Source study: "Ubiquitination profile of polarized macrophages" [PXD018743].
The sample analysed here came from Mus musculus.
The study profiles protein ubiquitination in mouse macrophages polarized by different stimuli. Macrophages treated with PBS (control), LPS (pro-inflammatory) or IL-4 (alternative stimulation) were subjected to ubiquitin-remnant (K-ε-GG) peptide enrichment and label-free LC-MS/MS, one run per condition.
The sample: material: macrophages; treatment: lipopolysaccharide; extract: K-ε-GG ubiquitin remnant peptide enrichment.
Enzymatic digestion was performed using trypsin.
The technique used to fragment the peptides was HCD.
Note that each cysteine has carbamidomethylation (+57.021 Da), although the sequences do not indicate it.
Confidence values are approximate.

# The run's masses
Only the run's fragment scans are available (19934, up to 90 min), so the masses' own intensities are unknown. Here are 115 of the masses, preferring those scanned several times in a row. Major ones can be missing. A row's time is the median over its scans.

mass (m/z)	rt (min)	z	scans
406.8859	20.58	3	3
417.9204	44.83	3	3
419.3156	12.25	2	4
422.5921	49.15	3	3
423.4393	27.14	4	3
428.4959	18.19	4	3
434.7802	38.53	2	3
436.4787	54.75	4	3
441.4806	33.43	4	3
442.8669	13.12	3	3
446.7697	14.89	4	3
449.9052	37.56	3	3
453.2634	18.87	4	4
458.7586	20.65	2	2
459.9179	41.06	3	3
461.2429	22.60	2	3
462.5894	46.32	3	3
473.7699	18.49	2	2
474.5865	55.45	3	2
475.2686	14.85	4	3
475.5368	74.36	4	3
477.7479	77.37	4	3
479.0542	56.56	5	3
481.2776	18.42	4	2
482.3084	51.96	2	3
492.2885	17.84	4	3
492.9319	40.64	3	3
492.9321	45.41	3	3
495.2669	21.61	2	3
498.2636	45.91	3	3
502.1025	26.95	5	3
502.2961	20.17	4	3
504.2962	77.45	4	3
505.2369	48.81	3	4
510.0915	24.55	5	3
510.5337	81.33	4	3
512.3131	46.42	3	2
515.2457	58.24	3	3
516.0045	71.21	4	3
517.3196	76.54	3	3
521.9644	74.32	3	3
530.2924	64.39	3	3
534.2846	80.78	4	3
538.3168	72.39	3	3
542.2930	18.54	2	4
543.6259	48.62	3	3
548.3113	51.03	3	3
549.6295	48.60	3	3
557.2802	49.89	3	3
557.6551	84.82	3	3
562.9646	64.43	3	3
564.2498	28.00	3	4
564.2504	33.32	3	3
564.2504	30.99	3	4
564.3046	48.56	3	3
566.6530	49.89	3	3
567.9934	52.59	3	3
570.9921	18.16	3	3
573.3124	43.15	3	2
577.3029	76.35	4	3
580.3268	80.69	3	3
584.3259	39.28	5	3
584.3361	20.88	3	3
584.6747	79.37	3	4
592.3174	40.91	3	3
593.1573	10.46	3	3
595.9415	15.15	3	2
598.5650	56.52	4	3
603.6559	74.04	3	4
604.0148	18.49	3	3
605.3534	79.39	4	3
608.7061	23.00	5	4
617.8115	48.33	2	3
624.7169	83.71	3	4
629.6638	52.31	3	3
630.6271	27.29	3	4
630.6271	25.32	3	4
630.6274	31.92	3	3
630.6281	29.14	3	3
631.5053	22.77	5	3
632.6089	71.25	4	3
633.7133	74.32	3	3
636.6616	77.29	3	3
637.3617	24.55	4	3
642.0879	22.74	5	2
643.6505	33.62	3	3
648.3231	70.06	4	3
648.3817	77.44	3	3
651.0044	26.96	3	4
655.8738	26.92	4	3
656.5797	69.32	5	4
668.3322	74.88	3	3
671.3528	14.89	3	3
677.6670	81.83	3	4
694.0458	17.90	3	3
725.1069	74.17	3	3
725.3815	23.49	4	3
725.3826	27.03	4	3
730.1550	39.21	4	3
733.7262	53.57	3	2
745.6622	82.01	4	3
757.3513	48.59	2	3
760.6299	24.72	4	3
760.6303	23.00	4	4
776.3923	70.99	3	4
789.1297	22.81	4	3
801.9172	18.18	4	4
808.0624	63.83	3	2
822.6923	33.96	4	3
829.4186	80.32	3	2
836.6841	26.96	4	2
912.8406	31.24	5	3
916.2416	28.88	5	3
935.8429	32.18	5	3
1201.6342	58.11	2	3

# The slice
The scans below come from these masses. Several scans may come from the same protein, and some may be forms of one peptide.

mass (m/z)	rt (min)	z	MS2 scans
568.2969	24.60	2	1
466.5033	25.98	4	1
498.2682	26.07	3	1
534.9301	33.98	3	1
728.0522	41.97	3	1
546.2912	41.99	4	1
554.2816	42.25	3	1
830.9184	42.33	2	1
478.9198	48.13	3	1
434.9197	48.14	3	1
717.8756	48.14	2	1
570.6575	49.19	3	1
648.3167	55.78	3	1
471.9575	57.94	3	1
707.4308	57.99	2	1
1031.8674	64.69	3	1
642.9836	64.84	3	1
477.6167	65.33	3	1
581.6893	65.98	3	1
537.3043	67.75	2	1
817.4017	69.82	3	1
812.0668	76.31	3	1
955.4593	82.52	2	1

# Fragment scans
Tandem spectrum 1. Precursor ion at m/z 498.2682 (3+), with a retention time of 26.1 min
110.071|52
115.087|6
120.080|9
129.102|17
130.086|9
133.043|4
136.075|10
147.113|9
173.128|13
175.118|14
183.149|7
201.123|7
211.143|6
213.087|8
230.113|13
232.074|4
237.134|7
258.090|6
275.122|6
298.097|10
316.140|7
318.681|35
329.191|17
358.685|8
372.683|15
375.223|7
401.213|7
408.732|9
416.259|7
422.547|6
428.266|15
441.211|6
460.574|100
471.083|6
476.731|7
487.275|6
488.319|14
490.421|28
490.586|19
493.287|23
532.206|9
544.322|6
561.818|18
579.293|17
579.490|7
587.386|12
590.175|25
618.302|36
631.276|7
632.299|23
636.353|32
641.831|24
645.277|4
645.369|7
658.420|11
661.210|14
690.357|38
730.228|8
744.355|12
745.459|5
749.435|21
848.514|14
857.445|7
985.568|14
Labelled peaks:
110.071	imm(H)
133.043	imm(C(cam))
175.118	y(1)+
183.149	a(2)+
211.143	b(2)+
318.681	y(6)++
329.191	y(3)+
372.683	b(6)++
375.223	y(7)++
428.266	y(4)+
460.574	y(12)+++
487.275	internal-HHVI
493.287	y(9)++
532.206	internal-PCHH
561.818	y(10)++
631.276	internal-PCHHV
636.353	y(6)+
641.831	y(11)++
690.357	y(12)++
744.355	b(6)+
749.435	y(7)+
848.514	y(8)+
857.445	b(7)+
985.568	y(9)+
Shortlist:
#1 LPCHHVIHAVGPR | near certain
Source protein: Protein mono-ADP-ribosyltransferase PARP14 (Parp14, Q2EMV9)

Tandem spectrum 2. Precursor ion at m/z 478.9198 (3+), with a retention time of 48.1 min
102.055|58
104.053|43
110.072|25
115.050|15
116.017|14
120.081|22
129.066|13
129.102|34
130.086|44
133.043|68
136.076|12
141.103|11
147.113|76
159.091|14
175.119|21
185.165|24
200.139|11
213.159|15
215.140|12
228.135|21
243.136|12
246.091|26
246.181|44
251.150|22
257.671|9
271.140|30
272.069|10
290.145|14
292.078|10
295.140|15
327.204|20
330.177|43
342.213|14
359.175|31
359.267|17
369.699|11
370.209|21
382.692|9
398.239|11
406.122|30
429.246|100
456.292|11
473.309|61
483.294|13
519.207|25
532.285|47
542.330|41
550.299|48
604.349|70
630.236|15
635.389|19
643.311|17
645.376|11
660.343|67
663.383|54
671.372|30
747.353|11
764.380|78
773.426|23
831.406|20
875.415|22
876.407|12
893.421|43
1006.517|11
Labelled peaks:
102.055	imm(E)
104.053	imm(M)
129.102	y(1)-H2O+
130.086	y(1)-NH3+
133.043	imm(C(cam))
147.113	y(1)+
185.165	internal-VL-CO
200.139	internal-NL-CO
213.159	internal-VL
215.140	internal-LE-CO
228.135	internal-NL
243.136	internal-LE
246.091	internal-MN
246.181	y(2)+
292.078	internal-CM
327.204	internal-NLV
330.177	b(2)+
342.213	internal-K(+114.04)V
359.175	internal-MNL
359.267	y(3)+
382.692	y(6)++
406.122	internal-CMN
429.246	b(3)+
473.309	y(4)+
519.207	internal-CMNL
542.330	b(4)+
604.349	y(5)+
671.372	b(5)+
747.353	y(6)-NH3+
764.380	y(6)+
831.406	b(6)+
875.415	y(7)-H2O+
893.421	y(7)+
Shortlist:
#1 SK(+114.04)VLECMNLVK | near certain
Source protein: Protein mono-ADP-ribosyltransferase PARP14 (Parp14, Q2EMV9)

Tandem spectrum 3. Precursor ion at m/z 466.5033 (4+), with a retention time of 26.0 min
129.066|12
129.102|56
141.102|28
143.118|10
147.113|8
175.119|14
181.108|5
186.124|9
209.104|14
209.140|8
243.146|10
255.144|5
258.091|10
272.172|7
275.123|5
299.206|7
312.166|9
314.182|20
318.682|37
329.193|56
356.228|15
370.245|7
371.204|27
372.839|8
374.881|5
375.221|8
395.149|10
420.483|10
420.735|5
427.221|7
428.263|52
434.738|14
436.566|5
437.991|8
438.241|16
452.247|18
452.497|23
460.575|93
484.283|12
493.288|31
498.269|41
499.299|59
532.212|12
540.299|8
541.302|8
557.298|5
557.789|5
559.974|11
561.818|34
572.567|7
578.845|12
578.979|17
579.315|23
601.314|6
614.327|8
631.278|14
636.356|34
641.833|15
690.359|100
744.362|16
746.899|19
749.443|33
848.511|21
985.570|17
Against scan 1, the neutral mass is about 370.20 Da heavier. Shared peaks include that scan's y(7)++, y(8)+, y(9)+, y(9)++, y(10)++, y(11)++, y(12)++ and y(12)+++. Moved by the same mass, divided by the ion's charge: scan 1's b(6)++ to 557.789 (b(9)++ here).
Labelled peaks:
129.066	b(2)+
175.119	y(1)+
181.108	internal-HA-CO
209.104	internal-HA
255.144	y(2)-NH3+
258.091	internal-PC
272.172	y(2)+
275.123	internal-HH
312.166	y(3)-NH3+
318.682	y(6)++
329.193	y(3)+
356.228	internal-K(+114.04)L
371.204	b(3)+
374.881	y(10)+++
375.221	y(7)++
395.149	internal-PCH
428.263	y(4)+
460.575	y(12)+++
484.283	b(4)+
493.288	y(9)++
498.269	y(13)+++
499.299	y(5)+
532.212	internal-PCHH
557.789	b(9)++
561.818	y(10)++
578.979	y(14)+++
579.315	y(14)+++ iso1
614.327	b(10)++
631.278	internal-PCHHV
636.356	y(6)+
641.833	y(11)++
690.359	y(12)++
744.362	internal-PCHHVI
746.899	y(13)++
749.443	y(7)+
848.511	y(8)+
985.570	y(9)+
Shortlist:
#1 AGK(+114.04)LPCHHVIHAVGPR | near certain
Source protein: Protein mono-ADP-ribosyltransferase PARP14 (Parp14, Q2EMV9)

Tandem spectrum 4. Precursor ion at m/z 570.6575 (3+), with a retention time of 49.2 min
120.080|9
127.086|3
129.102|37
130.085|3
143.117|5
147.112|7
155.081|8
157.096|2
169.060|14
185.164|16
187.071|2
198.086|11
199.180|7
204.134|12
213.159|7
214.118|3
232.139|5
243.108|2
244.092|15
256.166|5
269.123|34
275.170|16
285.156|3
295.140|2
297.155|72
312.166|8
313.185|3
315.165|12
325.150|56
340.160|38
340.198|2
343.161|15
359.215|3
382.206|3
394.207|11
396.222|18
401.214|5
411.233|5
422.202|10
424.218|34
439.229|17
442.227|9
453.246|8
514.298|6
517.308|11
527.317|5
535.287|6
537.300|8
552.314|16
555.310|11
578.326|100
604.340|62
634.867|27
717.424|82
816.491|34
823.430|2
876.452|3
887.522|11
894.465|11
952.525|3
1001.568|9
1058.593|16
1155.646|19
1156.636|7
Labelled peaks:
127.086	internal-PG-CO
129.102	y(1)-H2O+
130.085	y(1)-NH3+
147.112	y(1)+
155.081	internal-PG
157.096	internal-GV
169.060	b(2)-H2O+
185.164	internal-VL-CO
187.071	b(2)+
204.134	y(2)+
213.159	internal-VL
214.118	internal-GGV
243.108	internal-GNA
244.092	b(3)+
256.166	internal-GVV
269.123	internal-PGN
275.170	y(3)+
285.156	internal-NAV
313.185	internal-GGVV
315.165	a(4)+
325.150	b(4)-H2O+
340.160	internal-PGNA
343.161	b(4)+
359.215	y(6)++
382.206	internal-LPGN
401.214	internal-SK(+114.04)A
424.218	b(5)-H2O+
439.229	internal-PGNAV
442.227	b(5)+
514.298	internal-ISK(+114.04)A
517.308	y(4)+
527.317	a(6)+
537.300	b(6)-H2O+
552.314	internal-PGNAVI
555.310	b(6)+
578.326	y(11)++
604.340	y(5)+
634.867	y(12)++
717.424	y(6)+
816.491	y(7)+
823.430	b(9)+
876.452	b(10)-H2O+
887.522	y(8)+
894.465	b(10)+
1001.568	y(9)+
1058.593	y(10)+
1155.646	y(11)+
Shortlist:
#1 EGGVVLPGNAVISK(+114.04)AGK | near certain
Source protein: Protein mono-ADP-ribosyltransferase PARP14 (Parp14, Q2EMV9)

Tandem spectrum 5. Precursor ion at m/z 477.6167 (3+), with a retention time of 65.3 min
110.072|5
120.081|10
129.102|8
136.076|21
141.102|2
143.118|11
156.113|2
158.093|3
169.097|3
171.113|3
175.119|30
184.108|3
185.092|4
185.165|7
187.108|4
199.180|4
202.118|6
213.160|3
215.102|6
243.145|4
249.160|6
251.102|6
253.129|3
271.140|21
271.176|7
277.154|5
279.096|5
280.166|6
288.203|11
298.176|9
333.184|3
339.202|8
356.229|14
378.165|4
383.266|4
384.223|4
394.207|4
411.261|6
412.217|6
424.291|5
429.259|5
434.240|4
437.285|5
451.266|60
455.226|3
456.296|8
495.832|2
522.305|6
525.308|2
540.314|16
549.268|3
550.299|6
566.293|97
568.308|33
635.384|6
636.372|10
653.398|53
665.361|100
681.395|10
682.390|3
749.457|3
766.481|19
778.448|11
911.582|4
Labelled peaks:
136.076	imm(Y)
158.093	y(1)-NH3+
175.119	y(1)+
185.092	internal-PS
185.165	internal-IV-CO
187.108	internal-VD-CO
213.160	internal-IV
215.102	internal-VD
249.160	internal-YL-CO
251.102	internal-DY-CO
271.176	y(2)-NH3+
277.154	internal-YL
279.096	internal-DY
280.166	internal-PSL-H2O
288.203	y(2)+
298.176	internal-PSL
333.184	y(5)++
339.202	b(2)-NH3+
356.229	b(2)+
378.165	internal-VDY
411.261	internal-PSLI
434.240	y(3)-NH3+
451.266	y(3)+
522.305	b(4)-H2O+
540.314	b(4)+
549.268	y(4)-NH3+
566.293	y(4)+
635.384	b(5)-H2O+
636.372	b(5)-NH3+
653.398	b(5)+
665.361	y(5)+
749.457	b(6)-NH3+
766.481	b(6)+
778.448	y(6)+
Shortlist:
#1 IK(+114.04)PSLIVDYLR | near certain
Source protein: Protein mono-ADP-ribosyltransferase PARP14 (Parp14, Q2EMV9)

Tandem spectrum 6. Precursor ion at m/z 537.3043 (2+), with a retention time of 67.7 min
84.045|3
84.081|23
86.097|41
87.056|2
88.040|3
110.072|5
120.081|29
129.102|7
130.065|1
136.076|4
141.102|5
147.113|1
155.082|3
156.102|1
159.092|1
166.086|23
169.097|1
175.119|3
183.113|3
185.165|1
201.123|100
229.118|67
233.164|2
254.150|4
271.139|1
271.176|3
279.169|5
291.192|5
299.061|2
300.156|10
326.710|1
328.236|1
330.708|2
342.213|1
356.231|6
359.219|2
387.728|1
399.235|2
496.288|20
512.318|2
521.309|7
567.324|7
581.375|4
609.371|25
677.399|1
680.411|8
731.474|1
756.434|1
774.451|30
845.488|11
Labelled peaks:
86.097	imm(L/I)
88.040	a(1)+
120.081	imm(F)
141.102	internal-AP-CO
155.082	internal-PG
166.086	y(1)+
169.097	internal-AP
201.123	a(2)+
229.118	b(2)+
254.150	internal-PGV
279.169	y(2)+
300.156	b(3)+
328.236	internal-K(+114.04)L-CO
342.213	internal-VK(+114.04)
356.231	internal-K(+114.04)L
387.728	y(6)++
399.235	internal-GVK(+114.04)
496.288	internal-PGVK(+114.04)
512.318	internal-GVK(+114.04)L
521.309	y(3)+
609.371	internal-PGVK(+114.04)L
677.399	y(5)+
774.451	y(6)+
845.488	y(7)+
Shortlist:
#1 DIAPGVK(+114.04)LF | near certain
Source protein: Protein mono-ADP-ribosyltransferase PARP14 (Parp14, Q2EMV9)

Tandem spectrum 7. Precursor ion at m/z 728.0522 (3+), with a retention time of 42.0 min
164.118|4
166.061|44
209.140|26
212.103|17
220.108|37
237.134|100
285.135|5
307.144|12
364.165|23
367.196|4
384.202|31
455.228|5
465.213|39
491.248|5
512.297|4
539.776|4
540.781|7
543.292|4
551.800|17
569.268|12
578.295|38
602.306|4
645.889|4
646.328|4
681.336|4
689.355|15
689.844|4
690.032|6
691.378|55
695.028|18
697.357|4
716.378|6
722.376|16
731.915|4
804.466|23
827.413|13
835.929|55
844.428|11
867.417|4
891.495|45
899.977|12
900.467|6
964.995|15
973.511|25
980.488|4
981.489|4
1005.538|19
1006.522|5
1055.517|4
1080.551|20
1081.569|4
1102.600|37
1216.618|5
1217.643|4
Labelled peaks:
209.140	a(2)+
212.103	internal-NP
237.134	b(2)+
285.135	internal-HF
307.144	y(2)+
364.165	y(3)+
384.202	b(3)+
465.213	y(4)+
512.297	b(4)+
540.781	b(8)++
551.800	y(10)++
569.268	internal-PK(+114.04)DN
578.295	y(5)+
646.328	b(10)++
681.336	b(11)-NH3++
689.844	b(11)++
691.378	y(6)+
695.028	y(17)+++
722.376	precursor-NH3+++
804.466	y(7)+
827.413	y(14)-NH3++
835.929	y(14)++
891.495	y(8)+
899.977	y(15)++
964.995	y(16)-NH3++
973.511	y(16)++
1005.538	y(9)+
1080.551	b(8)+
1102.600	y(10)+
Shortlist:
#1 VHFKPK(+114.04)DNPNSILLTGCK | near certain
Source protein: Protein mono-ADP-ribosyltransferase PARP14 (Parp14, Q2EMV9)

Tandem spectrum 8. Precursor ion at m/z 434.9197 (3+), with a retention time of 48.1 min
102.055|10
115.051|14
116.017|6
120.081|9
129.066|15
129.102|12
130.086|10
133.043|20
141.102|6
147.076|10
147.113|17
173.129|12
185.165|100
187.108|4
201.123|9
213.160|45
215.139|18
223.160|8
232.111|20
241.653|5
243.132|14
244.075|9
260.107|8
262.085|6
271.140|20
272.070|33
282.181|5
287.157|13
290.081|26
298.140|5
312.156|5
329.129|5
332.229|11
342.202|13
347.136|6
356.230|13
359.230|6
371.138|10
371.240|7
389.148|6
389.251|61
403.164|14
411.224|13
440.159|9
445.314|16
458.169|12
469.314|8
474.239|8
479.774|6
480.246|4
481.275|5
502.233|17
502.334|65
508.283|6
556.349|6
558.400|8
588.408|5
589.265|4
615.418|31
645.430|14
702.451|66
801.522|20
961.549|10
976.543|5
Labelled peaks:
102.055	imm(E)
129.102	y(1)-H2O+
130.086	y(1)-NH3+
133.043	imm(C(cam))
147.113	y(1)+
173.129	internal-SL-CO
185.165	a(2)+
187.108	internal-VS
201.123	internal-SL
213.160	b(2)+
215.139	internal-LE-CO
232.111	internal-CV-CO
243.132	internal-LE
260.107	internal-CV
262.085	internal-EC-CO
272.070	internal-EC-H2O
290.081	internal-EC
329.129	internal-CVS-H2O
342.202	b(3)+
347.136	internal-CVS
356.230	internal-LK(+114.04)
371.138	internal-ECV-H2O
371.240	y(2)-H2O+
389.148	internal-ECV
389.251	y(2)+
403.164	internal-LEC
469.314	internal-LLK(+114.04)
474.239	a(4)+
481.275	y(7)++
502.233	b(4)+
502.334	y(3)+
556.349	internal-SLLK(+114.04)
615.418	y(4)+
702.451	y(5)+
801.522	y(6)+
961.549	y(7)+
Shortlist:
#1 VLECVSLLK(+114.04)K | near certain
Source protein: Protein mono-ADP-ribosyltransferase PARP14 (Parp14, Q2EMV9)

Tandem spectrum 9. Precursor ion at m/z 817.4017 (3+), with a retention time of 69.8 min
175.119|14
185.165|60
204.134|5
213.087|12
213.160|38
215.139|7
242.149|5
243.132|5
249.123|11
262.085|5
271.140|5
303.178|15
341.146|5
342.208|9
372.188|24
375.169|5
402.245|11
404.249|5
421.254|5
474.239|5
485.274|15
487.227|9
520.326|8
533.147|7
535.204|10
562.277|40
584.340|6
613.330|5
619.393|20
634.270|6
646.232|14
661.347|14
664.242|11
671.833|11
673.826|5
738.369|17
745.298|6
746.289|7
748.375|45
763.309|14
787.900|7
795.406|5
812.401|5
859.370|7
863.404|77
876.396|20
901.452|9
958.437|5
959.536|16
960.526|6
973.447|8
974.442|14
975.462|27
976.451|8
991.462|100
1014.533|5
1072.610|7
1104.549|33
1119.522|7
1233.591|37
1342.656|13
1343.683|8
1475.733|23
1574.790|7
Labelled peaks:
175.119	y(1)+
185.165	a(2)+
213.160	b(2)+
215.139	internal-LE-CO
242.149	internal-IQ
243.132	internal-LE
262.085	internal-M(+15.99)N
303.178	y(2)+
372.188	internal-K(+114.04)E
375.169	internal-M(+15.99)NL
402.245	y(3)+
474.239	internal-M(+15.99)NLV
485.274	internal-K(+114.04)EI
487.227	y(8)-H2O++
535.204	internal-CM(+15.99)NL
562.277	y(4)+
584.340	internal-LVK(+114.04)E
613.330	internal-K(+114.04)EIQ
661.347	y(5)+
673.826	b(10)++
738.369	y(11)++
745.298	b(6)-H2O+
746.289	b(6)-NH3+
748.375	y(6)+
763.309	b(6)+
787.900	y(12)++
812.401	b(7)-CH4SO+
859.370	b(7)-NH3+
863.404	y(7)+
876.396	b(7)+
958.437	b(8)-NH3+
973.447	y(8)-H2O+
974.442	y(8)-NH3+
975.462	b(8)+
991.462	y(8)+
1104.549	y(9)+
1119.522	y(17)++
1233.591	y(10)+
1475.733	y(11)+
1574.790	y(12)+
Shortlist:
#1 VLECM(+15.99)NLVK(+114.04)EIQDSVCVQR | near certain
Source protein: Protein mono-ADP-ribosyltransferase PARP14 (Parp14, Q2EMV9)

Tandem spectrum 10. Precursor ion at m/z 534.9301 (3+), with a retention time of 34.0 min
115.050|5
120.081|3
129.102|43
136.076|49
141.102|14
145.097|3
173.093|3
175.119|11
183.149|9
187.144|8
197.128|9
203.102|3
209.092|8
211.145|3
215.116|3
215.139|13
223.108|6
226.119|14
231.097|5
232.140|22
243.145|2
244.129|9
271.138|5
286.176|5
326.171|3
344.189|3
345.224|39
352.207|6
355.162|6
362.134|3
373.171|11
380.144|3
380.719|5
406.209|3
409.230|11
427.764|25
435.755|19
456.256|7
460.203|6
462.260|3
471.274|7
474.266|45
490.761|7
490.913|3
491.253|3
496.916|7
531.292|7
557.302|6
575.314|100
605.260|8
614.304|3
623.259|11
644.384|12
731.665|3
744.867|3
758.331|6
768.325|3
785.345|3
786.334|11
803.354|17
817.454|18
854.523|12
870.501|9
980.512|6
Labelled peaks:
136.076	imm(Y)
175.119	y(1)+
203.102	internal-TE-CO
215.116	y(2)-NH3+
226.119	b(2)-H2O+
231.097	internal-TE
232.140	y(2)+
244.129	b(2)+
345.224	y(3)+
355.162	b(3)-H2O+
362.134	internal-ESY-H2O
373.171	b(3)+
380.144	internal-ESY
406.209	internal-YK(+114.04)
409.230	y(6)++
456.256	y(4)-H2O+
460.203	b(4)+
474.266	y(4)+
490.761	y(7)++
557.302	y(5)-H2O+
575.314	y(5)+
605.260	b(5)-H2O+
758.331	a(6)+
768.325	b(6)-H2O+
786.334	b(6)+
817.454	y(6)+
980.512	y(7)+
Shortlist:
#1 DKESYYK(+114.04)TEIGR | near certain
Source protein: Protein mono-ADP-ribosyltransferase PARP14 (Parp14, Q2EMV9)

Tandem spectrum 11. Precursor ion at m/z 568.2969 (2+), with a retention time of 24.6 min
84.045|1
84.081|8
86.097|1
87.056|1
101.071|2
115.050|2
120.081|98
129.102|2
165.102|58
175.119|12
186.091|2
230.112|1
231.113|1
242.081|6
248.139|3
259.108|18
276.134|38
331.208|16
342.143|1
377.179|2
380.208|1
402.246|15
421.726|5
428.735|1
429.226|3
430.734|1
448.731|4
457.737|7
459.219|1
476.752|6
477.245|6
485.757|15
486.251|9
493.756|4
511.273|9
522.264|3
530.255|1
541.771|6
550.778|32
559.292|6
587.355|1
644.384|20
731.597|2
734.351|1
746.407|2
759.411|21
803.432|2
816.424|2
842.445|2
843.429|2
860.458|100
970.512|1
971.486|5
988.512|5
Labelled peaks:
84.045	imm(Q-NH3)
101.071	imm(Q)
120.081	imm(F)
175.119	y(1)+
230.112	internal-QT
248.139	a(2)+
259.108	b(2)-NH3+
276.134	b(2)+
331.208	y(3)+
377.179	b(3)+
380.208	y(6)++
402.246	y(4)+
421.726	y(7)-H2O++
430.734	y(7)++
459.219	internal-TDK(+114.04)
485.757	y(8)-H2O++
486.251	y(8)-NH3++
530.255	internal-TDK(+114.04)A
559.292	precursor-H2O++
644.384	y(5)+
734.351	b(5)+
759.411	y(6)+
842.445	y(7)-H2O+
843.429	y(7)-NH3+
860.458	y(7)+
970.512	y(8)-H2O+
971.486	y(8)-NH3+
988.512	y(8)+
Shortlist:
#1 FQTDK(+114.04)AGVR | near certain
Source protein: Protein mono-ADP-ribosyltransferase PARP14 (Parp14, Q2EMV9)

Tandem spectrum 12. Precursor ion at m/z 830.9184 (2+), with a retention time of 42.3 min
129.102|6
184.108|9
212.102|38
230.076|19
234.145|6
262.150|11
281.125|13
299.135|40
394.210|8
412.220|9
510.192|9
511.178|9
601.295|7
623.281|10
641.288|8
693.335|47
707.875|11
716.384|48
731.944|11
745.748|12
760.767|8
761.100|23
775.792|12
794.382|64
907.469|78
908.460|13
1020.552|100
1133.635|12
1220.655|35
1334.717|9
Labelled peaks:
129.102	y(1)-H2O+
184.108	internal-NP-CO
212.102	internal-NP
230.076	b(2)+
234.145	y(2)+
299.135	a(3)+
412.220	internal-PNSI
510.192	b(5)-H2O+
511.178	b(5)-NH3+
623.281	b(6)-H2O+
641.288	b(6)+
693.335	y(5)+
707.875	y(12)-NH3++
716.384	y(12)++
794.382	y(6)+
907.469	y(7)+
1020.552	y(8)+
1133.635	y(9)+
1220.655	y(10)+
1334.717	y(11)+
Shortlist:
#1 DNPNSILLTGCK(+114.04)SK | near certain
Source protein: Protein mono-ADP-ribosyltransferase PARP14 (Parp14, Q2EMV9)

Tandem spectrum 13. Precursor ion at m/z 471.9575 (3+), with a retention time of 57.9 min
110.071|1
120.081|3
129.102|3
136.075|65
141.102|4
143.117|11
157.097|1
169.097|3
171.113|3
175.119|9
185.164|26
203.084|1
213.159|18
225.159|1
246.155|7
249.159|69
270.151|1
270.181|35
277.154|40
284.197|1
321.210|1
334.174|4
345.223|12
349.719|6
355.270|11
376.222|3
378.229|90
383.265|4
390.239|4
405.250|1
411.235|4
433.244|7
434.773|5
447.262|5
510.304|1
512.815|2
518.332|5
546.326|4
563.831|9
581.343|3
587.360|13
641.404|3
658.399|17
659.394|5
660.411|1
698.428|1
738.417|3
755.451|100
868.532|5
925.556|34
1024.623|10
Labelled peaks:
129.102	internal-VG-CO
136.075	imm(Y)
141.102	internal-PA-CO
143.117	internal-GL-CO
157.097	internal-VG
169.097	internal-PA
171.113	internal-GL
175.119	y(1)+
185.164	internal-LV-CO
213.159	internal-LV
246.155	y(2)+
249.159	a(2)+
270.181	internal-LVG
277.154	b(2)+
345.223	y(3)+
376.222	internal-YLV
378.229	y(6)++
383.265	internal-LVGL
390.239	b(3)+
411.235	internal-PAK(+114.04)
433.244	internal-YLVG
434.773	y(7)++
510.304	internal-PAK(+114.04)V
512.815	y(9)++
518.332	a(5)+
546.326	b(5)+
581.343	internal-PAK(+114.04)VA
587.360	y(4)+
641.404	b(6)-H2O+
658.399	y(5)+
738.417	y(6)-NH3+
755.451	y(6)+
868.532	y(7)+
925.556	y(8)+
1024.623	y(9)+
Shortlist:
#1 IYLVGLPAK(+114.04)VAR | near certain
Source protein: Protein mono-ADP-ribosyltransferase PARP14 (Parp14, Q2EMV9)

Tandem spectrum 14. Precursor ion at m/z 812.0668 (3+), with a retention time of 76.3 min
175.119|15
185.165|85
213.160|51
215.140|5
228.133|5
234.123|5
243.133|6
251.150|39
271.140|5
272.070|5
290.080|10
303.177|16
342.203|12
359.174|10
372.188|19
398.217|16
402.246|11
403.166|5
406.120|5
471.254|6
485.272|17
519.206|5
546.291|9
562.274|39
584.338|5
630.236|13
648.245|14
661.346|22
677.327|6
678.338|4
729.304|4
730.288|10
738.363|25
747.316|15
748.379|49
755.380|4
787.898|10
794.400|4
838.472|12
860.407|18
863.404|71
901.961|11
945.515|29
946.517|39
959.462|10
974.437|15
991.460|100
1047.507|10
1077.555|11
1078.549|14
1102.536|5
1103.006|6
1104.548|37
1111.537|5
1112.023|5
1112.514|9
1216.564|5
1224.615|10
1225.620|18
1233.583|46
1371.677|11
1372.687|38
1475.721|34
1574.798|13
Against scan 9, this peptide measures about 16.00 Da lighter. The peaks in common include that scan's y(7)+, y(8)+, y(9)+, y(10)+, y(11)+, y(11)++, y(12)+ and y(12)++. Moved by the same mass, divided by the ion's charge: that scan's b(6)+ to 747.316, b(7)+ to 860.407, b(8)+ to 959.462, y(17)++ to 1111.537.
Labelled peaks:
175.119	y(1)+
185.165	a(2)+
213.160	b(2)+
215.140	internal-LE-CO
228.133	internal-NL
243.133	internal-LE
272.070	internal-EC-H2O
290.080	internal-EC
303.177	y(2)+
342.203	b(3)+
359.174	internal-MNL
372.188	internal-K(+114.04)E
402.246	y(3)+
403.166	internal-LEC
406.120	internal-CMN
471.254	internal-VK(+114.04)E
485.272	internal-K(+114.04)EI
519.206	internal-CMNL
562.274	y(4)+
584.338	internal-LVK(+114.04)E
661.346	y(5)+
729.304	b(6)-H2O+
730.288	b(6)-NH3+
738.363	y(11)++
747.316	b(6)+
748.379	y(6)+
787.898	y(12)++
860.407	b(7)+
863.404	y(7)+
959.462	b(8)+
974.437	y(8)-NH3+
991.460	y(8)+
1103.006	y(17)-NH3++
1104.548	y(9)+
1111.537	y(17)++
1216.564	y(10)-NH3+
1233.583	y(10)+
1475.721	y(11)+
1574.798	y(12)+
Shortlist:
#1 VLECMNLVK(+114.04)EIQDSVCVQR | near certain
Source protein: Protein mono-ADP-ribosyltransferase PARP14 (Parp14, Q2EMV9)

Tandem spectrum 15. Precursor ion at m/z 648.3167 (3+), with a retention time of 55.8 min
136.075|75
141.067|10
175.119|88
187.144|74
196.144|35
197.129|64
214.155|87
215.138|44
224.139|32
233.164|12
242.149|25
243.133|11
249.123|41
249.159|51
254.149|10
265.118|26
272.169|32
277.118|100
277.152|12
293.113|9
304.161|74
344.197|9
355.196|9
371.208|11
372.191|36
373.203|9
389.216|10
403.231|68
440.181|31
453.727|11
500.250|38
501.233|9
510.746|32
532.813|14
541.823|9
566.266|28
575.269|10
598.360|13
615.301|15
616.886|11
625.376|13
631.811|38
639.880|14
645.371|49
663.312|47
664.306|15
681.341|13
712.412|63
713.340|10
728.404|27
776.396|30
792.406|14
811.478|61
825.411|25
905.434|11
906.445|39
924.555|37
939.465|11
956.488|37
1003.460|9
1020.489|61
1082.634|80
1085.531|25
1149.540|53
Labelled peaks:
136.075	imm(Y)
175.119	y(1)+
214.155	a(2)+
215.138	internal-LE-CO
224.139	b(2)-H2O+
242.149	b(2)+
243.133	internal-LE
249.123	internal-FE-CO
249.159	internal-YL-CO
265.118	internal-EY-CO
277.118	internal-FE
277.152	internal-YL
293.113	internal-EY
304.161	y(2)+
371.208	b(3)-H2O+
372.191	b(3)-NH3+
389.216	b(3)+
403.231	y(3)+
440.181	internal-FEY
453.727	y(6)++
500.250	b(4)-H2O+
501.233	b(4)-NH3+
510.746	y(7)++
566.266	y(8)-H2O++
575.269	y(8)++
631.811	y(9)++
645.371	y(4)+
663.312	b(5)-H2O+
664.306	b(5)-NH3+
681.341	y(10)-CH4SO++
713.340	y(10)++
728.404	y(5)-CH4SO+
776.396	b(6)-H2O+
792.406	y(5)+
905.434	b(7)-H2O+
906.445	y(6)+
956.488	y(7)-CH4SO+
1003.460	y(7)-NH3+
1020.489	y(7)+
1085.531	y(8)-CH4SO+
1149.540	y(8)+
Shortlist:
#1 QLFEYLENNM(+15.99)K(+114.04)VER | near certain
Source protein: Protein mono-ADP-ribosyltransferase PARP14 (Parp14, Q2EMV9)

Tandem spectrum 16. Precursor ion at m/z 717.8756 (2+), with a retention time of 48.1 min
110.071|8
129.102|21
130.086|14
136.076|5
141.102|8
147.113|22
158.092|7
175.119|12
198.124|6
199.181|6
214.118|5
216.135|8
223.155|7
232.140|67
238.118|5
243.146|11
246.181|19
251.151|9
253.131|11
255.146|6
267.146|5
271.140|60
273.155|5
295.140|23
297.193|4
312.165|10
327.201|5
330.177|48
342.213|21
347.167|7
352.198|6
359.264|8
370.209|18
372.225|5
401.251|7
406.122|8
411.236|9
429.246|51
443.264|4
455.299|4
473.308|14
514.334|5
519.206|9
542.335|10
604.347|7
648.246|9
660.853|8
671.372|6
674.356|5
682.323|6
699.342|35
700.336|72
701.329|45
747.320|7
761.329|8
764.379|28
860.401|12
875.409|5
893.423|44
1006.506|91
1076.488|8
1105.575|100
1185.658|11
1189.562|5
Same neutral mass as scan 2, in a different charge state and at about the same time. Shared peaks include scan 2's b(5)+, y(1)+, y(2)+, y(3)+, y(4)+, y(5)+, y(6)+ and y(7)+.
Labelled peaks:
129.102	y(1)-H2O+
130.086	y(1)-NH3+
147.113	y(1)+
246.181	y(2)+
312.165	b(2)-H2O+
327.201	internal-NLV
330.177	b(2)+
342.213	internal-K(+114.04)V
359.264	y(3)+
401.251	a(3)+
406.122	internal-CMN
411.236	b(3)-H2O+
429.246	b(3)+
455.299	y(4)-H2O+
473.308	y(4)+
514.334	a(4)+
519.206	internal-CMNL
542.335	b(4)+
604.347	y(5)+
671.372	b(5)+
674.356	y(10)++
764.379	y(6)+
875.409	y(7)-H2O+
893.423	y(7)+
1006.506	y(8)+
1076.488	b(8)+
1105.575	y(9)+
1189.562	b(9)+
Shortlist:
#1 SK(+114.04)VLECMNLVK | near certain
Source protein: Protein mono-ADP-ribosyltransferase PARP14 (Parp14, Q2EMV9)

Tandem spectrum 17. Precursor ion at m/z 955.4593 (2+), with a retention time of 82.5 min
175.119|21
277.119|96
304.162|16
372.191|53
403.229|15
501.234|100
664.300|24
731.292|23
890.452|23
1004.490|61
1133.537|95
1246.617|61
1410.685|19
Against scan 15, the neutral mass is about 33.02 Da lighter. Recurring here: scan 15's y(1)+, y(2)+ and y(3)+.
Labelled peaks:
175.119	y(1)+
277.119	internal-FE
304.162	y(2)+
372.191	b(3)+
403.229	y(3)+
501.234	b(4)+
664.300	b(5)+
890.452	y(6)+
1004.490	y(7)+
1133.537	y(8)+
1246.617	y(9)+
Shortlist:
#1 (-17.03)-QLFEYLENNMK(+114.04)VER | near certain
Source protein: Protein mono-ADP-ribosyltransferase PARP14 (Parp14, Q2EMV9)

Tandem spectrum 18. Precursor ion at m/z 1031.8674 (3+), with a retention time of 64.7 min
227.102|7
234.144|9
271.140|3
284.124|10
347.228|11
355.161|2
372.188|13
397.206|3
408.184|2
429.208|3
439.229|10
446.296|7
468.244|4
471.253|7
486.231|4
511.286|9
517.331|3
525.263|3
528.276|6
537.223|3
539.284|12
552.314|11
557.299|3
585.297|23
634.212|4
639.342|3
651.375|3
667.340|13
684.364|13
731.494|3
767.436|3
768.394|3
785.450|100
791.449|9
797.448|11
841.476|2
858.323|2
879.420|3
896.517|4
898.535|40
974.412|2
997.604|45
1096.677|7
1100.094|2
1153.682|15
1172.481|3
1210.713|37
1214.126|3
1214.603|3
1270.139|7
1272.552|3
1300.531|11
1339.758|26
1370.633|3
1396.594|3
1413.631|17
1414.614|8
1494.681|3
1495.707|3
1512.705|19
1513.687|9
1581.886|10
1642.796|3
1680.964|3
Labelled peaks:
227.102	internal-PE
234.144	y(2)+
284.124	internal-GPE
347.228	y(3)+
355.161	internal-AGPE
372.188	internal-K(+114.04)E
397.206	internal-GPEL
408.184	b(5)-H2O+
429.208	internal-K(+114.04)EG
439.229	internal-PGNAV
446.296	y(4)+
468.244	internal-PELQ
471.253	internal-VK(+114.04)E
486.231	internal-K(+114.04)EGG
511.286	a(6)+
517.331	y(5)+
528.276	internal-VK(+114.04)EG
539.284	b(6)+
552.314	internal-PGNAVI
639.342	a(7)+
667.340	b(7)+
767.436	y(8)-H2O+
768.394	b(8)+
785.450	y(8)+
791.449	y(15)++
879.420	b(9)-H2O+
898.535	y(9)+
997.604	y(10)+
1096.677	y(11)+
1153.682	y(12)+
1172.481	b(11)+
1210.713	y(13)+
1214.126	y(22)++
1272.552	a(12)+
1300.531	b(12)+
1339.758	y(14)+
1396.594	b(13)-NH3+
1413.631	b(13)+
1494.681	b(14)-H2O+
1512.705	b(14)+
1581.886	y(15)+
1680.964	y(16)+
Shortlist:
#1 AAGPELQTECDQIVK(+114.04)EGGVVLPGNAVISK | near certain
Source protein: Protein mono-ADP-ribosyltransferase PARP14 (Parp14, Q2EMV9)

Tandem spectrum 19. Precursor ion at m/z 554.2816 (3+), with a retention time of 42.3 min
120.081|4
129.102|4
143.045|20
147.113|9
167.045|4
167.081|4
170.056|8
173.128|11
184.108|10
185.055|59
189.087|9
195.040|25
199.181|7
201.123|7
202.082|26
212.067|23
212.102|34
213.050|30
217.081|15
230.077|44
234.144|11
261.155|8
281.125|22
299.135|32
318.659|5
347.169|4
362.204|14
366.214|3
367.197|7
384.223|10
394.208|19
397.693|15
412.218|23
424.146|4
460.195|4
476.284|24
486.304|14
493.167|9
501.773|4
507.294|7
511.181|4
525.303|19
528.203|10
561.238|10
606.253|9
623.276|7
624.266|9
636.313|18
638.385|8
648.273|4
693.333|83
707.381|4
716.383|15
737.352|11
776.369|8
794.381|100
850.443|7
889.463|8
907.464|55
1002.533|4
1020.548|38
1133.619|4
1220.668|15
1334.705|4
The same neutral mass as scan 12, in a different charge state and at about the same time. Recurring here: that scan's y(2)+, y(5)+, y(6)+, y(7)+, y(8)+, y(10)+, y(11)+ and y(12)++.
Labelled peaks:
129.102	y(1)-H2O+
147.113	y(1)+
173.128	internal-SI-CO
184.108	internal-NP-CO
201.123	internal-SI
202.082	a(2)+
212.067	b(2)-H2O+
212.102	internal-NP
213.050	b(2)-NH3+
230.077	b(2)+
234.144	y(2)+
299.135	a(3)+
318.659	y(4)++
347.169	y(5)++
397.693	y(6)++
412.218	internal-PNSI
424.146	b(4)-NH3+
460.195	internal-GCK(+114.04)
476.284	y(3)+
501.773	y(8)-H2O++
511.181	b(5)-NH3+
525.303	internal-PNSIL
528.203	b(5)+
623.276	b(6)-H2O+
624.266	b(6)-NH3+
636.313	y(4)+
638.385	internal-PNSILL
693.333	y(5)+
707.381	y(12)-H2O++
716.383	y(12)++
776.369	y(6)-H2O+
794.381	y(6)+
907.464	y(7)+
1002.533	y(8)-H2O+
1020.548	y(8)+
1220.668	y(10)+
1334.705	y(11)+
Shortlist:
#1 DNPNSILLTGCK(+114.04)SK | near certain
Source protein: Protein mono-ADP-ribosyltransferase PARP14 (Parp14, Q2EMV9)

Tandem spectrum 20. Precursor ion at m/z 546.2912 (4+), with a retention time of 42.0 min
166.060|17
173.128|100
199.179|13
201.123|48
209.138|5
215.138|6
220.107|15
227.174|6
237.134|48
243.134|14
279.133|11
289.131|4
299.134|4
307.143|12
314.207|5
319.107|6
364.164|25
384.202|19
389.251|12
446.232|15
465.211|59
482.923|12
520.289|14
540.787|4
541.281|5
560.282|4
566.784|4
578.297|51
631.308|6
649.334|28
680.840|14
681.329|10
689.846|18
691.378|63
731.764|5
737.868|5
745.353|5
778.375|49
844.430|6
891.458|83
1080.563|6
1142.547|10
Same neutral mass as scan 7, at another charge and at about the same time. Shared peaks include scan 7's b(8)+, b(8)++, b(11)++, y(2)+, y(3)+, y(4)+, y(5)+ and y(6)+.
Labelled peaks:
173.128	internal-SI-CO
199.179	internal-IL-CO
201.123	internal-SI
209.138	a(2)+
215.138	internal-LT
227.174	internal-IL
237.134	b(2)+
289.131	y(2)-H2O+
299.134	internal-PNS
307.143	y(2)+
314.207	internal-SIL
319.107	internal-TGC
364.164	y(3)+
384.202	b(3)+
465.211	y(4)+
540.787	b(8)++
560.282	y(5)-H2O+
578.297	y(5)+
680.840	b(11)-H2O++
681.329	b(11)-NH3++
689.846	b(11)++
691.378	y(6)+
737.868	b(12)-NH3++
891.458	y(15)-NH3++
1080.563	b(8)+
Shortlist:
#1 VHFKPK(+114.04)DNPNSILLTGCK | toss-up
#2 VHFK(+114.04)PKDNPNSILLTGCK | toss-up
Source protein: Protein mono-ADP-ribosyltransferase PARP14 (Parp14, Q2EMV9)

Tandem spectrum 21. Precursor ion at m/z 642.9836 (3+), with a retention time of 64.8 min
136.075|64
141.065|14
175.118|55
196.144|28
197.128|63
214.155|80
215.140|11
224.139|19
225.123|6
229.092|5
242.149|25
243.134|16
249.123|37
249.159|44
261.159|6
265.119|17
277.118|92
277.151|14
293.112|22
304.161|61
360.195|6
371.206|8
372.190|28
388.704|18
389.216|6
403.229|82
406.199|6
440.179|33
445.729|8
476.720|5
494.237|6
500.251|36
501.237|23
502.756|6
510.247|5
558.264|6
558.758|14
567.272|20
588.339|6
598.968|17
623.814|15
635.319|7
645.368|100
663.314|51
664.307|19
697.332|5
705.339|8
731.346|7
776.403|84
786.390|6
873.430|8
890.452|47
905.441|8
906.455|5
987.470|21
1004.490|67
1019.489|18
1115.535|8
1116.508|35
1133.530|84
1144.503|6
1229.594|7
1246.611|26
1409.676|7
Compared with scan 15, the neutral mass is about 16.00 Da lighter. Recurring here: scan 15's b(2)+, b(3)+, y(1)+, y(2)+, y(3)+ and y(4)+. Shifted by that mass, divided by the ion's charge: scan 15's y(5)+ to 776.403, y(6)+ to 890.452, y(6)++ to 445.729, y(7)+ to 1004.490, y(7)++ to 502.756.
Labelled peaks:
136.075	imm(Y)
175.118	y(1)+
214.155	a(2)+
215.140	internal-LE-CO
224.139	b(2)-H2O+
225.123	b(2)-NH3+
229.092	internal-NN
242.149	b(2)+
243.134	internal-LE
249.123	internal-FE-CO
249.159	internal-YL-CO
261.159	internal-LF
265.119	internal-EY-CO
277.118	internal-FE
277.151	internal-YL
293.112	internal-EY
304.161	y(2)+
371.206	b(3)-H2O+
372.190	b(3)-NH3+
388.704	y(5)++
389.216	b(3)+
403.229	y(3)+
406.199	internal-EYL
440.179	internal-FEY
445.729	y(6)++
494.237	y(7)-NH3++
500.251	b(4)-H2O+
501.237	b(4)-NH3+
502.756	y(7)++
558.264	y(8)-H2O++
558.758	y(8)-NH3++
567.272	y(8)++
623.814	y(9)++
645.368	y(4)+
663.314	b(5)-H2O+
664.307	b(5)-NH3+
705.339	y(10)++
776.403	y(5)+
873.430	y(6)-NH3+
890.452	y(6)+
905.441	b(7)-H2O+
987.470	y(7)-NH3+
1004.490	y(7)+
1019.489	b(8)-H2O+
1115.535	y(8)-H2O+
1116.508	y(8)-NH3+
1133.530	y(8)+
1229.594	y(9)-NH3+
1246.611	y(9)+
1409.676	y(10)+
Shortlist:
#1 QLFEYLENNMK(+114.04)VER | near certain
Source protein: Protein mono-ADP-ribosyltransferase PARP14 (Parp14, Q2EMV9)

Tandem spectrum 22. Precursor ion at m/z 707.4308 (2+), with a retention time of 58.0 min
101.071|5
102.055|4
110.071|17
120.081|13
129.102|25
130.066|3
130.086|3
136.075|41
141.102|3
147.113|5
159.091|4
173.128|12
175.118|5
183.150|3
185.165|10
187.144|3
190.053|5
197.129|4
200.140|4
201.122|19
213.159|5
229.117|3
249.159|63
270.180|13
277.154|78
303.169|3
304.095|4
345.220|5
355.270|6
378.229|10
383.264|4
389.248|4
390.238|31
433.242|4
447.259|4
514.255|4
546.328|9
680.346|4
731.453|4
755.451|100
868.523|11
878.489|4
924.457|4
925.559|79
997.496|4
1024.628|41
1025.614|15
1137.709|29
The same neutral mass as scan 13, at another charge and at about the same time. Shared peaks include that scan's b(3)+, b(5)+, y(1)+, y(3)+, y(6)+, y(6)++, y(8)+ and y(9)+.
Labelled peaks:
136.075	imm(Y)
175.118	y(1)+
185.165	internal-LV-CO
213.159	internal-LV
249.159	a(2)+
270.180	internal-LVG
277.154	b(2)+
345.220	y(3)+
378.229	y(6)++
383.264	internal-LVGL
390.238	b(3)+
433.242	internal-YLVG
546.328	b(5)+
755.451	y(6)+
925.559	y(8)+
1024.628	y(9)+
1137.709	y(10)+
Shortlist:
#1 IYLVGLPAK(+114.04)VAR | near certain
Source protein: Protein mono-ADP-ribosyltransferase PARP14 (Parp14, Q2EMV9)

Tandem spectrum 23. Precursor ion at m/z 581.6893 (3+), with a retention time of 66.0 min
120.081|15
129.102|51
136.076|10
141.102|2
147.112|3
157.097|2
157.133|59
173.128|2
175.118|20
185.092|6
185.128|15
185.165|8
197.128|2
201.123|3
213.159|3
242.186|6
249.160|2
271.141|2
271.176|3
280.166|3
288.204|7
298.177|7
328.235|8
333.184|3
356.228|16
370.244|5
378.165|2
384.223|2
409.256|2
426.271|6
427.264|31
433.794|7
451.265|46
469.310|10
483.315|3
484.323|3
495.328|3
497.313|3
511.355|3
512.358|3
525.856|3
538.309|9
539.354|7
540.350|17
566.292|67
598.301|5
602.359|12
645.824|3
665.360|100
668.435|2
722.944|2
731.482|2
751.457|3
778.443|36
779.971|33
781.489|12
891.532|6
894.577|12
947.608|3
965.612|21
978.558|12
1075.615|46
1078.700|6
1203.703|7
Against scan 5, the neutral mass is about 312.22 Da heavier. The peaks in common include that scan's y(1)+, y(2)+, y(3)+, y(4)+, y(5)+, y(5)++ and y(6)+. Moved by the same mass: that scan's b(2)+ to 668.435 (b(5)+ here), b(5)+ to 965.612 (b(8)+ here), b(6)+ to 1078.700 (b(9)+ here).
Labelled peaks:
136.076	imm(Y)
157.097	internal-PS-CO
157.133	a(2)+
173.128	internal-SL-CO
175.118	y(1)+
185.092	internal-PS
185.128	b(2)+
185.165	internal-IV-CO
201.123	internal-SL
213.159	internal-IV
242.186	internal-IK
271.176	y(2)-NH3+
280.166	internal-PSL-H2O
288.204	y(2)+
298.177	internal-PSL
328.235	internal-LK(+114.04)-CO
333.184	y(5)++
356.228	internal-LK(+114.04)
378.165	internal-VDY
409.256	b(3)-H2O+
426.271	internal-IKPS
427.264	b(3)+
451.265	y(3)+
469.310	internal-LK(+114.04)I
483.315	b(8)++
484.323	internal-K(+114.04)IK
512.358	a(4)+
538.309	y(9)++
540.350	b(4)+
566.292	y(4)+
602.359	y(10)++
665.360	y(5)+
668.435	b(5)+
778.443	y(6)+
779.971	y(12)++
891.532	y(7)+
947.608	b(8)-H2O+
965.612	b(8)+
978.558	y(8)+
1075.615	y(9)+
1078.700	b(9)+
1203.703	y(10)+
Shortlist:
#1 ALK(+114.04)IKPSLIVDYLR | near certain
Source protein: Protein mono-ADP-ribosyltransferase PARP14 (Parp14, Q2EMV9)

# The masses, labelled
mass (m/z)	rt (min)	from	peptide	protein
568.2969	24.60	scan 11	FQTDK(+114.04)AGVR	Parp14
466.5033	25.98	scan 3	AGK(+114.04)LPCHHVIHAVGPR	Parp14
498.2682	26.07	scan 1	LPCHHVIHAVGPR	Parp14
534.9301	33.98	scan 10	DKESYYK(+114.04)TEIGR	Parp14
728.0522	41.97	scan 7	VHFKPK(+114.04)DNPNSILLTGCK	Parp14
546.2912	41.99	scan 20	VHFKPK(+114.04)DNPNSILLTGCK (site uncertain)	Parp14
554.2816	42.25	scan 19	DNPNSILLTGCK(+114.04)SK	Parp14
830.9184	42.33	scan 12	DNPNSILLTGCK(+114.04)SK	Parp14
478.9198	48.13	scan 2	SK(+114.04)VLECMNLVK	Parp14
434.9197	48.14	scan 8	VLECVSLLK(+114.04)K	Parp14
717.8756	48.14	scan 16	SK(+114.04)VLECMNLVK	Parp14
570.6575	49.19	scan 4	EGGVVLPGNAVISK(+114.04)AGK	Parp14
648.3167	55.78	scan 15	QLFEYLENNM(+15.99)K(+114.04)VER	Parp14
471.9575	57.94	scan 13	IYLVGLPAK(+114.04)VAR	Parp14
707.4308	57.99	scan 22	IYLVGLPAK(+114.04)VAR	Parp14
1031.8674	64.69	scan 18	AAGPELQTECDQIVK(+114.04)EGGVVLPGNAVISK	Parp14
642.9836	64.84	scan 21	QLFEYLENNMK(+114.04)VER	Parp14
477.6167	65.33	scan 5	IK(+114.04)PSLIVDYLR	Parp14
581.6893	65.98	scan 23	ALK(+114.04)IKPSLIVDYLR	Parp14
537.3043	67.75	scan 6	DIAPGVK(+114.04)LF	Parp14
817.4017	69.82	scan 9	VLECM(+15.99)NLVK(+114.04)EIQDSVCVQR	Parp14
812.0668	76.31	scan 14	VLECMNLVK(+114.04)EIQDSVCVQR	Parp14
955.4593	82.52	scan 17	(-17.03)-QLFEYLENNMK(+114.04)VER	Parp14

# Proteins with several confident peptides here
- Scans 1, 2, 3, 4, 5, 6, 7, 8, 9, 10, 11, 12, 13, 14, 15, 16, 17, 18, 19, 20, 21, 22 and 23: 16 peptides of Protein mono-ADP-ribosyltransferase PARP14 (Parp14, Q2EMV9). These scans cover residues 658-685, 701-748, 753-764, 808-816, 851-895, 901-910 and 968-979 of its 1817 residues.